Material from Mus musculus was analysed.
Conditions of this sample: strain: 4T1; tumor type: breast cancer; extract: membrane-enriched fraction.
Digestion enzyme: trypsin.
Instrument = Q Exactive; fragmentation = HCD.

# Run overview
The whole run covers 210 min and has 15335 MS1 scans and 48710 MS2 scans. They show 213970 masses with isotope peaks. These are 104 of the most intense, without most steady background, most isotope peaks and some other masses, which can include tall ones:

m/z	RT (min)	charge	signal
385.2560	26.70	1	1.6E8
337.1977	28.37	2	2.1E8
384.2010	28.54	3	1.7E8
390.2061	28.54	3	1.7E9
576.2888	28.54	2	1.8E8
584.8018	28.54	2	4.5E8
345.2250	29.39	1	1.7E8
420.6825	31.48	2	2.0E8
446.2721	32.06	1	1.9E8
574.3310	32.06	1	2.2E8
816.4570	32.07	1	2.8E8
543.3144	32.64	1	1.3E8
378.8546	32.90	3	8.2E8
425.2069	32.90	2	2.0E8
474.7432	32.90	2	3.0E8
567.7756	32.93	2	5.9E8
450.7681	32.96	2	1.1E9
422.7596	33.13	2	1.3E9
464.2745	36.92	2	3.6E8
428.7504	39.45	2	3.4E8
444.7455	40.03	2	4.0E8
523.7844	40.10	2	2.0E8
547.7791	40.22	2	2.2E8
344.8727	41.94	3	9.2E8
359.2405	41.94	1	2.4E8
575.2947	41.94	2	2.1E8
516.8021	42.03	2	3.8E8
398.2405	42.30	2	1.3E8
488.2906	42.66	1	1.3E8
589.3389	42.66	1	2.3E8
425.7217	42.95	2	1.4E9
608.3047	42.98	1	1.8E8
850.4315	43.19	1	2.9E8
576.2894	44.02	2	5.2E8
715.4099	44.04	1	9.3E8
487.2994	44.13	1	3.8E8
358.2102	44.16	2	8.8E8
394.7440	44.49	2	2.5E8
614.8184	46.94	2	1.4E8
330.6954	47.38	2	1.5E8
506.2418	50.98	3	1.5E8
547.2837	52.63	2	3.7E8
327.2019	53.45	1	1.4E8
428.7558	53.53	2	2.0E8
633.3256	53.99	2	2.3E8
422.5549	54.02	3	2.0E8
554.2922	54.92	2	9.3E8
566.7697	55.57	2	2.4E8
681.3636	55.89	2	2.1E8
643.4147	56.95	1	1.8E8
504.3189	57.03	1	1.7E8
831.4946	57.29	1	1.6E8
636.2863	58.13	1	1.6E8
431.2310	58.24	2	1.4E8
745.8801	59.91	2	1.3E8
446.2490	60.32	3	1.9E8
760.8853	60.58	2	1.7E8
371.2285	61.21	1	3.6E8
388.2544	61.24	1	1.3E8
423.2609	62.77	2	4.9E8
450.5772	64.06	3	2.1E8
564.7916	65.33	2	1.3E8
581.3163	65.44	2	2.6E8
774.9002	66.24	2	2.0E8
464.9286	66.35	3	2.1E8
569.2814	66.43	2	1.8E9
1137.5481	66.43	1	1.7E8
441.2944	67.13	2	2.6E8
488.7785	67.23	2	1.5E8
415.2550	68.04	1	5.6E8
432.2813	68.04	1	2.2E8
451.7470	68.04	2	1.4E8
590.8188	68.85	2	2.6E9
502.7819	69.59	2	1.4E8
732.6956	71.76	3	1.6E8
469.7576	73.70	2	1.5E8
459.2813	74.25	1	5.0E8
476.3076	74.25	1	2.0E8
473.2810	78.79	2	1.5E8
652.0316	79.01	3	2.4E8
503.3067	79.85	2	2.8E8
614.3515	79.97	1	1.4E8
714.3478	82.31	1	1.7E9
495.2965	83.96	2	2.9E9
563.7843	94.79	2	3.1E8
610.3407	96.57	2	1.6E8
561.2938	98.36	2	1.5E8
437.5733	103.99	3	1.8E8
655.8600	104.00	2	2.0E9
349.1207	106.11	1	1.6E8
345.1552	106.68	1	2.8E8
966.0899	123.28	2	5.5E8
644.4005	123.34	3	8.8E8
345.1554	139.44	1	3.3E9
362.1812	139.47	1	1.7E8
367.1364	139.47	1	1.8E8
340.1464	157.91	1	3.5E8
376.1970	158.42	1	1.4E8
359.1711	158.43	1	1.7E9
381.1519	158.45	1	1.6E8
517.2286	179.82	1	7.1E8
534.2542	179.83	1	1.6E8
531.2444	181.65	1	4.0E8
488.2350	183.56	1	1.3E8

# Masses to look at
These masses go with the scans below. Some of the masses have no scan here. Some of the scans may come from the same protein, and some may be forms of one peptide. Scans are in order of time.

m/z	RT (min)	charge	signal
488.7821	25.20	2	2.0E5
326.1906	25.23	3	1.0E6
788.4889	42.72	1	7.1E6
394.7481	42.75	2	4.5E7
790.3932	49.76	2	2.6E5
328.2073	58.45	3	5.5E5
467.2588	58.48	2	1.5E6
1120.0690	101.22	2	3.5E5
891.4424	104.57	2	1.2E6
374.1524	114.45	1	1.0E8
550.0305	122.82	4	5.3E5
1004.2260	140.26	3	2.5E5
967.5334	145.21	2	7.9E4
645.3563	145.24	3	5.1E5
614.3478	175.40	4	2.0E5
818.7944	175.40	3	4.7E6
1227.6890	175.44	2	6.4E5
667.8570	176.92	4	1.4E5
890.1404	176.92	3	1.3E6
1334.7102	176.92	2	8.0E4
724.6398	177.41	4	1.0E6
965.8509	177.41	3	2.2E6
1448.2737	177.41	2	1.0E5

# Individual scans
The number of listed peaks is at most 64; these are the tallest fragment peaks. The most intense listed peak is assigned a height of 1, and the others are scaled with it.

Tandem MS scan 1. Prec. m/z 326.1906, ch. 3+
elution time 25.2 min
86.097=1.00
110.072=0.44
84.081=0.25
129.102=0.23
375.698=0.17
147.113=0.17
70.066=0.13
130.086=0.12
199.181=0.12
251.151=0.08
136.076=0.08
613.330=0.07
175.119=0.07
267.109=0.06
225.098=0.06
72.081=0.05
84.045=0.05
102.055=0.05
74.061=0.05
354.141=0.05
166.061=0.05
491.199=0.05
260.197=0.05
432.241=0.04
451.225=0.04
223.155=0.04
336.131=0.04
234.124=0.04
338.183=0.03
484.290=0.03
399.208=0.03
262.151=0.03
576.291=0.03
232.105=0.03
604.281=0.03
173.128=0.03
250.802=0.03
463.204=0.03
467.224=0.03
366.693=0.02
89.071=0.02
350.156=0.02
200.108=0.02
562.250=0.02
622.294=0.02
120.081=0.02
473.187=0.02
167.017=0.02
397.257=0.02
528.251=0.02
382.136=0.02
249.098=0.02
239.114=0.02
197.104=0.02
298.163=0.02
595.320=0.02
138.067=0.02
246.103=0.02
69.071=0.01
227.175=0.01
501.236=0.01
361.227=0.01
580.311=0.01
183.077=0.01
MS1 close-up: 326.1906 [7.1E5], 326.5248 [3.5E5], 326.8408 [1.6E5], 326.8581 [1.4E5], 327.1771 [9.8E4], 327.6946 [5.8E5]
Ranked matches:
1) LLHESHLK (0.99)
From: Anoctamin-6 (Ano6, Q6P9J9)
Peak identities: y1++ = 74.061, imm. E-H2O = 84.045, imm. K-NH3 = 84.081, imm. L/I = 86.097, imm. E = 102.055, imm. H = 110.072, y1-H2O = 129.102, y1-NH3 = 130.086, y1 = 147.113, internal SH-CO = 197.104, a2 = 199.181, internal LH-CO = 223.155, internal SH = 225.098, b2 = 227.175, internal HE-CO = 239.114, internal HE-H2O = 249.098, y6+++ = 250.802, internal LH = 251.151, y2 = 260.197, internal HE = 267.109, y5-H2O++ = 298.163, internal HES-H2O = 336.131, internal SHL = 338.183, internal HES = 354.141, y6-H2O++ = 366.693, y6++ = 375.698, y3 = 397.257, y7++ = 432.241, internal LHES = 467.224, y4 = 484.290, internal HESH = 491.199, b5 = 580.311, y5-H2O = 595.320, y5 = 613.330

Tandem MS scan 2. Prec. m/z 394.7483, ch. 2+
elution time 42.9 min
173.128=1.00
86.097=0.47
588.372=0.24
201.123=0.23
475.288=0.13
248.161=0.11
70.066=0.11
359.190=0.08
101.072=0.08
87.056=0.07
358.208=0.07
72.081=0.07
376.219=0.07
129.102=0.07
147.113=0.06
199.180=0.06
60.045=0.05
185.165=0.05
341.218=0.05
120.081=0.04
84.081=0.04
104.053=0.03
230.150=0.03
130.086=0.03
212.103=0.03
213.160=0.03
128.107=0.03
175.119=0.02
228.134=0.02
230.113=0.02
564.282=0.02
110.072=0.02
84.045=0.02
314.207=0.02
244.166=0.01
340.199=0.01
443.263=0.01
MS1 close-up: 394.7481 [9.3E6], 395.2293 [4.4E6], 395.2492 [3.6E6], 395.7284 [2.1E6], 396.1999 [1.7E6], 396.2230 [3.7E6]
Ranked matches:
1) SLLVQTK (0.99)
From: Large ribosomal subunit protein uL3 (Rpl3, P27659)
Peak identities: a1 = 60.045, imm. V = 72.081, imm. Q-NH3 = 84.045, imm. K-NH3 = 84.081, imm. L/I = 86.097, imm. Q = 101.072, y1-H2O = 129.102, y1-NH3 = 130.086, y1 = 147.113, a2 = 173.128, internal LV-CO = 185.165, b2 = 201.123, internal QT-H2O = 212.103, internal LV = 213.160, internal VQ = 228.134, internal QT = 230.113, y2-H2O = 230.150, y2 = 248.161, b3 = 314.207, internal LVQ = 341.218, y3-H2O = 358.208, y3-NH3 = 359.190, y3 = 376.219, y4 = 475.288, y5 = 588.372

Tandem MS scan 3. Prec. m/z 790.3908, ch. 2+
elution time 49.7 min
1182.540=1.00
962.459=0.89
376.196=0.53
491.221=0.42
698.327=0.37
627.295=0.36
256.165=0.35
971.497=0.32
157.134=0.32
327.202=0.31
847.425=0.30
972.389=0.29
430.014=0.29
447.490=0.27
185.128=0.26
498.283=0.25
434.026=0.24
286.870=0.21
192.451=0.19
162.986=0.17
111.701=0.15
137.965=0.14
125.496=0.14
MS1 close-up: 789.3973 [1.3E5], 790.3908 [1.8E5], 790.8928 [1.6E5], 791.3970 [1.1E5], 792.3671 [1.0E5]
Ranked matches: not identified

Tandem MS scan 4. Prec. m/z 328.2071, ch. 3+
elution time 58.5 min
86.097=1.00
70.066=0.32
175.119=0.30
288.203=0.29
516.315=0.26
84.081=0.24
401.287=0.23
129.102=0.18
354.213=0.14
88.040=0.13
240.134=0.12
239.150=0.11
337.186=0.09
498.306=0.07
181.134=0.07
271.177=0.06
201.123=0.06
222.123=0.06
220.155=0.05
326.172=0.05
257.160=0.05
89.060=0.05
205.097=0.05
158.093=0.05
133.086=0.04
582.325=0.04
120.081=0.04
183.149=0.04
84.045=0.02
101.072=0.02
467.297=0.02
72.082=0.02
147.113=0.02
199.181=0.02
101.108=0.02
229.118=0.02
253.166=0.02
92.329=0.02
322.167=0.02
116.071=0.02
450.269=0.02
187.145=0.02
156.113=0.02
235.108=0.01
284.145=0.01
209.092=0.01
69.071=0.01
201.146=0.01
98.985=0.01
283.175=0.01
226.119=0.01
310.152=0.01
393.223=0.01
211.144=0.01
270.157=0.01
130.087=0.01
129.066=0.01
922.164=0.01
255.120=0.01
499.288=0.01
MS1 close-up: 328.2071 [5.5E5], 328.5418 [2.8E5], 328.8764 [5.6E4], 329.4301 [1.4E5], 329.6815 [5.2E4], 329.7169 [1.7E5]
Ranked matches:
1) KQPLDLIR (0.99)
From: Anoctamin-6 (Ano6, Q6P9J9)
Peak identities: imm. P = 70.066, imm. Q-NH3 = 84.045, imm. K-NH3 = 84.081, imm. L/I = 86.097, imm. D = 88.040, imm. Q = 101.072, a1 = 101.108, b2-H2O++ = 120.081, y1-NH3 = 158.093, y1 = 175.119, internal PL-CO = 183.149, internal LD-CO = 201.123, y3++ = 201.146, internal PL = 211.144, internal QP = 226.119, internal LD = 229.118, b2-H2O = 239.150, b2-NH3 = 240.134, b2 = 257.160, y2-NH3 = 271.177, y2 = 288.203, internal PLD = 326.172, b3-NH3 = 337.186, b3 = 354.213, y3 = 401.287, b4-NH3 = 450.269, b4 = 467.297, y4-H2O = 498.306, y4-NH3 = 499.288, y4 = 516.315, b5 = 582.325

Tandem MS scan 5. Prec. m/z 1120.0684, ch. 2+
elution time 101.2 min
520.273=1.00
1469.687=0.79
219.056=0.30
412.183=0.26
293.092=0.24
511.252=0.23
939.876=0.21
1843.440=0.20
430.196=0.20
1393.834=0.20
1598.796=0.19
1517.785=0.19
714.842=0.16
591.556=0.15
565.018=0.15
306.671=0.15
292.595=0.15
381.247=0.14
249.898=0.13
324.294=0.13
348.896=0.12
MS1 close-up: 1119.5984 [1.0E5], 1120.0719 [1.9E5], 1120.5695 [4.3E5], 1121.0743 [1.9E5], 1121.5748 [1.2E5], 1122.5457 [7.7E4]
Ranked matches:
1) VNESVIKPEQEFFTAPFEK (0.60)
From: Anoctamin-6 (Ano6, Q6P9J9), if the peptide is right
Peak identities: b4-H2O = 412.183, b4 = 430.196, b5-H2O = 511.252, y4 = 520.273, y12 = 1469.687

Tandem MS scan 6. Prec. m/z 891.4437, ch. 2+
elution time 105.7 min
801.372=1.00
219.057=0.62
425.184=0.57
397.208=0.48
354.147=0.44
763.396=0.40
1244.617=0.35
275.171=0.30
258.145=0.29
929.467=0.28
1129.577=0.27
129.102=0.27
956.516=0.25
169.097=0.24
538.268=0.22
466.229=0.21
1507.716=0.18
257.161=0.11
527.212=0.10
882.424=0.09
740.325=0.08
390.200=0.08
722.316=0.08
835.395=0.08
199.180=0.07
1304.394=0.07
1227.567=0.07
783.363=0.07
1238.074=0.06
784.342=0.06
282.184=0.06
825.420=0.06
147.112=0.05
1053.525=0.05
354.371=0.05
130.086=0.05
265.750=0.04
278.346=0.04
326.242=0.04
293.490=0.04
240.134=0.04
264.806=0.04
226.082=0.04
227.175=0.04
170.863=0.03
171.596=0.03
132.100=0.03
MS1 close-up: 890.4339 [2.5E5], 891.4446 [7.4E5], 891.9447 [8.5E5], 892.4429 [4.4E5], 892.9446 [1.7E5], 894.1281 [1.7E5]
Ranked matches:
1) C[Pyro-carbamidomethyl]IPALDSLKPANEDQK (0.75)
From: 60 kDa heat shock protein, mitochondrial (Hspd1, P63038), if the peptide is right
Peak identities: y1-H2O = 129.102, y1-NH3 = 130.086, y1 = 147.112, internal PA = 169.097, y2-H2O = 257.161, y2-NH3 = 258.145, y2 = 275.171, b3 = 354.147, y3 = 390.200, internal PALD = 397.208, b4 = 425.184, internal PANED = 527.212, b5 = 538.268, b7-H2O = 722.316, b7 = 740.325, y14++ = 763.396, y7-H2O = 783.363, y7-NH3 = 784.342, y7 = 801.372, b8-H2O = 835.395, precursor-H2O++ = 882.424, y8 = 929.467, y10 = 1129.577, y11 = 1244.617, b14 = 1507.716

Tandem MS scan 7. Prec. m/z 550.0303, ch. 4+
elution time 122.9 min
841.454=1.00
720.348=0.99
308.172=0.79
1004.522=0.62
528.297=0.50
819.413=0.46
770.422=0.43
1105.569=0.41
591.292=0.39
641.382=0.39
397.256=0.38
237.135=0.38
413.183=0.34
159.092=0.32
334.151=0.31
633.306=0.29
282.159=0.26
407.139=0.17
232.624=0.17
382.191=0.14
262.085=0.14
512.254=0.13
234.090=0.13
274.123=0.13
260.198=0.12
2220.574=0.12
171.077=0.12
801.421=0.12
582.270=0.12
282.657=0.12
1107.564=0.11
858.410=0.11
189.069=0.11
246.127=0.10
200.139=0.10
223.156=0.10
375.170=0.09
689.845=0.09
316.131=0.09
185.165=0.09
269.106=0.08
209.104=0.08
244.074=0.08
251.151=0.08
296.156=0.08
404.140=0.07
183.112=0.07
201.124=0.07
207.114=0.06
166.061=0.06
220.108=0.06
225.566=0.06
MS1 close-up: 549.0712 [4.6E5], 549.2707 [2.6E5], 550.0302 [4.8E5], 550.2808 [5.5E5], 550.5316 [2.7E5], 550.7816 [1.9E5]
Ranked matches:
1) VHAPWEVLC[Carbamidomethyl]TYAEIMHIK (0.99)
From: Anoctamin-6 (Ano6, Q6P9J9)
Peak identities: imm. W = 159.092, internal HA = 209.104, internal HI-CO = 223.156, internal C[Carbamidomethyl]T-CO = 234.090, b2 = 237.135, internal C[Carbamidomethyl]T-H2O = 244.074, internal LC[Carbamidomethyl]-CO = 246.127, internal HI = 251.151, y2 = 260.198, internal C[Carbamidomethyl]T = 262.085, internal MH = 269.106, internal LC[Carbamidomethyl] = 274.123, b5++ = 296.156, b3 = 308.172, internal WE = 316.131, internal LC[Carbamidomethyl]T = 375.170, internal IMH = 382.191, y3 = 397.256, internal PWE = 413.183, internal PWEV = 512.254, y4 = 528.297, y10++ = 633.306, y5 = 641.382, y11++ = 689.845, b6 = 720.348, y6 = 770.422, b7 = 819.413, y7 = 841.454, y8 = 1004.522, y9 = 1105.569

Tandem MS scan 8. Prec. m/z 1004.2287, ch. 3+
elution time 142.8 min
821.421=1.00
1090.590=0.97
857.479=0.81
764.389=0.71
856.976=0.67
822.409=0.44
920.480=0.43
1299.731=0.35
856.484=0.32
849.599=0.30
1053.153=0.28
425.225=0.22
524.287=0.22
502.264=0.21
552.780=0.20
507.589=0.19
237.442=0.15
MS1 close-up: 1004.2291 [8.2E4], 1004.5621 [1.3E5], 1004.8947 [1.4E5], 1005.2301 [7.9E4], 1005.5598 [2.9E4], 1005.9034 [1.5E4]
Ranked matches:
1) KEVVEAVTIVETPPMVVVGIVGYVETPR (0.90)
From: Large ribosomal subunit protein uL3 (Rpl3, P27659)
Peak identities: internal PPMV = 425.225, y4 = 502.264, y6 = 764.389, y7 = 821.421, b8 = 856.484, y16++ = 856.976, y16++ isotope = 857.479, y8 = 920.480, y10 = 1090.590

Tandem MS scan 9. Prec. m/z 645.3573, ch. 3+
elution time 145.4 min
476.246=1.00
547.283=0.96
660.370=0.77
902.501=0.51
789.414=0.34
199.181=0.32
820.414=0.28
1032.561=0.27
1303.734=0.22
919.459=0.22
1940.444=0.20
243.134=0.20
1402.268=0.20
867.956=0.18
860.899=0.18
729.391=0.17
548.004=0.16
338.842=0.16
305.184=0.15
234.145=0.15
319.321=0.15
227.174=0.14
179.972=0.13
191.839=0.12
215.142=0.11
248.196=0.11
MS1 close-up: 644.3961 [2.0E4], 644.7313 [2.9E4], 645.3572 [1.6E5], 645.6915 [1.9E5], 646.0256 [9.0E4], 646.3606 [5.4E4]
Ranked matches:
1) ILEYLTAEVLELAGNASK (0.90)
From: Histone H2A.Z (H2az1, P0C0S6) (or a close relative)
Peak identities: a2 = 199.181, internal LT = 215.142, b2 = 227.174, y2 = 234.145, internal LE = 243.134, y3 = 305.184, y5 = 476.246, y6 = 547.283, y7 = 660.370, y8 = 789.414, y9 = 902.501, b9 = 1032.561

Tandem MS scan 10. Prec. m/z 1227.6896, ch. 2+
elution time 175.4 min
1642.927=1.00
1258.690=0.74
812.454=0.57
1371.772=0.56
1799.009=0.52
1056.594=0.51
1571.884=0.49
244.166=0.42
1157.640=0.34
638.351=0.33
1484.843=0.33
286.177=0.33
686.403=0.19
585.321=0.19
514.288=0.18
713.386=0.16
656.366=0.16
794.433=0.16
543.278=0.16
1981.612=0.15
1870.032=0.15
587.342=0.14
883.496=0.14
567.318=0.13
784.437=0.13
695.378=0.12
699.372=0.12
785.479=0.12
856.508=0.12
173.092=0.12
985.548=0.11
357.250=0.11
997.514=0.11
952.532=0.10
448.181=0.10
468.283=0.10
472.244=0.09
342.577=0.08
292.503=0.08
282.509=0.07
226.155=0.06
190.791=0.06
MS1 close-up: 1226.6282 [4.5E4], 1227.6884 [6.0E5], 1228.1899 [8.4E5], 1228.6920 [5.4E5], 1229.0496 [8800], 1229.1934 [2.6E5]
Ranked matches:
1) TALLDAAGVASLLTTAEAVVTEIPK (0.99)
From: 60 kDa heat shock protein, mitochondrial (Hspd1, P63038)
Peak identities: b2 = 173.092, y2-H2O = 226.155, y2 = 244.166, b3 = 286.177, y3 = 357.250, y4-H2O = 468.283, b5 = 514.288, b6-H2O = 567.318, b6 = 585.321, y5 = 587.342, b7-H2O = 638.351, b7 = 656.366, y6 = 686.403, b8-H2O = 695.378, b8 = 713.386, y7 = 785.479, b9-H2O = 794.433, b9 = 812.454, y8 = 856.508, b10 = 883.496, y9 = 985.548, y10 = 1056.594, y11 = 1157.640, y12 = 1258.690, y13 = 1371.772, y14 = 1484.843, y15 = 1571.884, y16 = 1642.927, y18 = 1799.009, y19 = 1870.032

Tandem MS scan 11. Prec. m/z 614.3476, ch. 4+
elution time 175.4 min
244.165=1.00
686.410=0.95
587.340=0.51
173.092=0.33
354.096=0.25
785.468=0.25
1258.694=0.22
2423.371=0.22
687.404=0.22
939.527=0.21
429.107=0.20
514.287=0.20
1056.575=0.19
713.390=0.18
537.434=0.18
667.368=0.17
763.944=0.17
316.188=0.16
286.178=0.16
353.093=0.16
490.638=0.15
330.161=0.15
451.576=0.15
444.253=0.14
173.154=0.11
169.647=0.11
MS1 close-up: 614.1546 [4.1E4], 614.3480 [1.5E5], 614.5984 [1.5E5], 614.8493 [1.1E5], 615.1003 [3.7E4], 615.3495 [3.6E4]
The same neutral mass as scan 10, at another charge and at about the same time. The peaks in common include scan 10's b5, b8, y2, y5, y6, y7, y10 and y12.
Ranked matches:
1) TALLDAAGVASLLTTAEAVVTEIPK (0.90)
From: 60 kDa heat shock protein, mitochondrial (Hspd1, P63038)
Peak identities: b2 = 173.092, y2 = 244.165, b3 = 286.178, internal LTT = 316.188, b5 = 514.287, y5 = 587.340, y6 = 686.410, b8 = 713.390, y7 = 785.468, y10 = 1056.575, y12 = 1258.694

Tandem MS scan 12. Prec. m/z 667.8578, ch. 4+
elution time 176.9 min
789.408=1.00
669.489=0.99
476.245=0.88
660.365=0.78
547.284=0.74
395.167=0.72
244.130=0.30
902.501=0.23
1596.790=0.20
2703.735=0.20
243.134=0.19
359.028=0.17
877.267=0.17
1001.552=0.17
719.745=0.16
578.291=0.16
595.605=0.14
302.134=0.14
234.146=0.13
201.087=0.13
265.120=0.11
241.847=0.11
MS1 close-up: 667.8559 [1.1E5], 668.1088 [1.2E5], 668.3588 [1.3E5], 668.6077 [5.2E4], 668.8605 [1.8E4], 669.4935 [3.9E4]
Relative to scan 9, this peptide measures about 734.35 Da heavier. Shared peaks include that scan's y2, y5, y6, y7, y8 and y9.
Ranked matches:
1) TAAVYSAAILEYLTAEVLELAGNASK (0.90)
From: Histone H2A.Z (H2az1, P0C0S6) (or a close relative)
Peak identities: internal AE = 201.087, y2 = 234.146, internal LE = 243.134, b3 = 244.130, internal TAE = 302.134, y5 = 476.245, y6 = 547.284, y7 = 660.365, y8 = 789.408, y9 = 902.501, y10 = 1001.552

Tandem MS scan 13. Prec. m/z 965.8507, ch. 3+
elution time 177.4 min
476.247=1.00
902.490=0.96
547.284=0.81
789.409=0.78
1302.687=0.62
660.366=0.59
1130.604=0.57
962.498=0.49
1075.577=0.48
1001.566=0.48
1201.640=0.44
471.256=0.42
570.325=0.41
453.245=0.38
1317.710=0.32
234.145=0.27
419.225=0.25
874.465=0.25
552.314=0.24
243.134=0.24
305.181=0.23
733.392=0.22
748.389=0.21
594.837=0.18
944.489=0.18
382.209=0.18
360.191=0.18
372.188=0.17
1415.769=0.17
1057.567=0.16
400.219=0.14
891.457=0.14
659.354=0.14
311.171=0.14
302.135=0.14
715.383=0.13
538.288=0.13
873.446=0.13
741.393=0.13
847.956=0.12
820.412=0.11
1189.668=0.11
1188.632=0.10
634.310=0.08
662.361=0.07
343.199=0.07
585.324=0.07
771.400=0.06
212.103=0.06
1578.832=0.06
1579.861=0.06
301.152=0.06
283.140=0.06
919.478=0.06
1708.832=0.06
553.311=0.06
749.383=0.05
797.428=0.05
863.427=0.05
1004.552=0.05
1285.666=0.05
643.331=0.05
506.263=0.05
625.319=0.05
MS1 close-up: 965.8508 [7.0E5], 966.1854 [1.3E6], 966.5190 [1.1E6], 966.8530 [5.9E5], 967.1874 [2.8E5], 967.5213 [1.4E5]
Against scan 12, this peptide measures about 227.13 Da heavier. Recurring here: scan 12's y2, y5, y6, y7, y8, y9 and y10. Shifted by that mass: scan 12's b3 to 471.256 (b6 here).
Ranked matches:
1) VGATAAVYSAAILEYLTAEVLELAGNASK (0.99)
From: Histone H2A.Z (H2az1, P0C0S6) (or a close relative)
Peak identities: y2 = 234.145, internal LE = 243.134, internal GATA = 301.152, internal TAE = 302.135, y3 = 305.181, b4-H2O = 311.171, internal TAAV = 343.199, b5-H2O = 382.209, b5 = 400.219, y4 = 419.225, b6-H2O = 453.245, b6 = 471.256, y5 = 476.247, y6 = 547.284, b7-H2O = 552.314, b7 = 570.325, y7 = 660.366, b8-H2O = 715.383, b8 = 733.392, y8-H2O = 771.400, y8 = 789.409, b9 = 820.412, b10-H2O = 873.446, b10 = 891.457, y9 = 902.490, b11-H2O = 944.489, b11 = 962.498, y10 = 1001.566, b12-H2O = 1057.567, b12 = 1075.577, y11 = 1130.604, y12 = 1201.640, y13-NH3 = 1285.666, y13 = 1302.687, b14 = 1317.710, y14 = 1415.769, y15 = 1578.832

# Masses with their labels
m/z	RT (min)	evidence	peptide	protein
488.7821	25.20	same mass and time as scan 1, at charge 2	LLHESHLK	Ano6
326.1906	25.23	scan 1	LLHESHLK	Ano6
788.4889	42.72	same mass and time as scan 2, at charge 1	SLLVQTK	Rpl3
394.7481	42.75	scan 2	SLLVQTK	Rpl3
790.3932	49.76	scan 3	unlabelled	-
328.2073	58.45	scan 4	KQPLDLIR	Ano6
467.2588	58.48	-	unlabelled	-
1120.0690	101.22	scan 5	VNESVIKPEQEFFTAPFEK (uncertain)	Ano6, if the peptide is right
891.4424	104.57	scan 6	C[Pyro-carbamidomethyl]IPALDSLKPANEDQK (uncertain)	Hspd1, if the peptide is right
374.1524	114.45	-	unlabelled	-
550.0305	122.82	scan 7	VHAPWEVLC[Carbamidomethyl]TYAEIMHIK	Ano6
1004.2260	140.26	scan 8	KEVVEAVTIVETPPMVVVGIVGYVETPR	Rpl3
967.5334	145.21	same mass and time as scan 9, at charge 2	ILEYLTAEVLELAGNASK	H2az1 (or a close relative)
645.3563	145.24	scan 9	ILEYLTAEVLELAGNASK	H2az1 (or a close relative)
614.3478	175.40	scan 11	TALLDAAGVASLLTTAEAVVTEIPK	Hspd1
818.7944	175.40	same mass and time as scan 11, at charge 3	TALLDAAGVASLLTTAEAVVTEIPK	Hspd1
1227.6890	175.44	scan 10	TALLDAAGVASLLTTAEAVVTEIPK	Hspd1
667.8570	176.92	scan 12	TAAVYSAAILEYLTAEVLELAGNASK	H2az1 (or a close relative)
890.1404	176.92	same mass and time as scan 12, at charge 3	TAAVYSAAILEYLTAEVLELAGNASK	H2az1 (or a close relative)
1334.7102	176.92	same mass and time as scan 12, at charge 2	TAAVYSAAILEYLTAEVLELAGNASK	H2az1 (or a close relative)
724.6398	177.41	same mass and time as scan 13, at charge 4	VGATAAVYSAAILEYLTAEVLELAGNASK	H2az1 (or a close relative)
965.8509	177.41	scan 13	VGATAAVYSAAILEYLTAEVLELAGNASK	H2az1 (or a close relative)
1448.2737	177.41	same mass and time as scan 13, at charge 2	VGATAAVYSAAILEYLTAEVLELAGNASK	H2az1 (or a close relative)

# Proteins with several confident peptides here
- Scans 1, 4 and 7: 3 peptides of Anoctamin-6 (Ano6, Q6P9J9). These scans cover residues 128-145, 282-289 and 878-885 of its 911 residues. Scan 5 may belong here too.
- Scans 2 and 8: 2 peptides of Large ribosomal subunit protein uL3 (Rpl3, P27659). These scans cover residues 70-97 and 350-356 of its 403 residues.
- Scans 9, 12 and 13: 3 peptides of Histone H2A.Z (H2az1, P0C0S6). These scans cover residues 47-75 of its 128 residues. Each could also come from a close relative.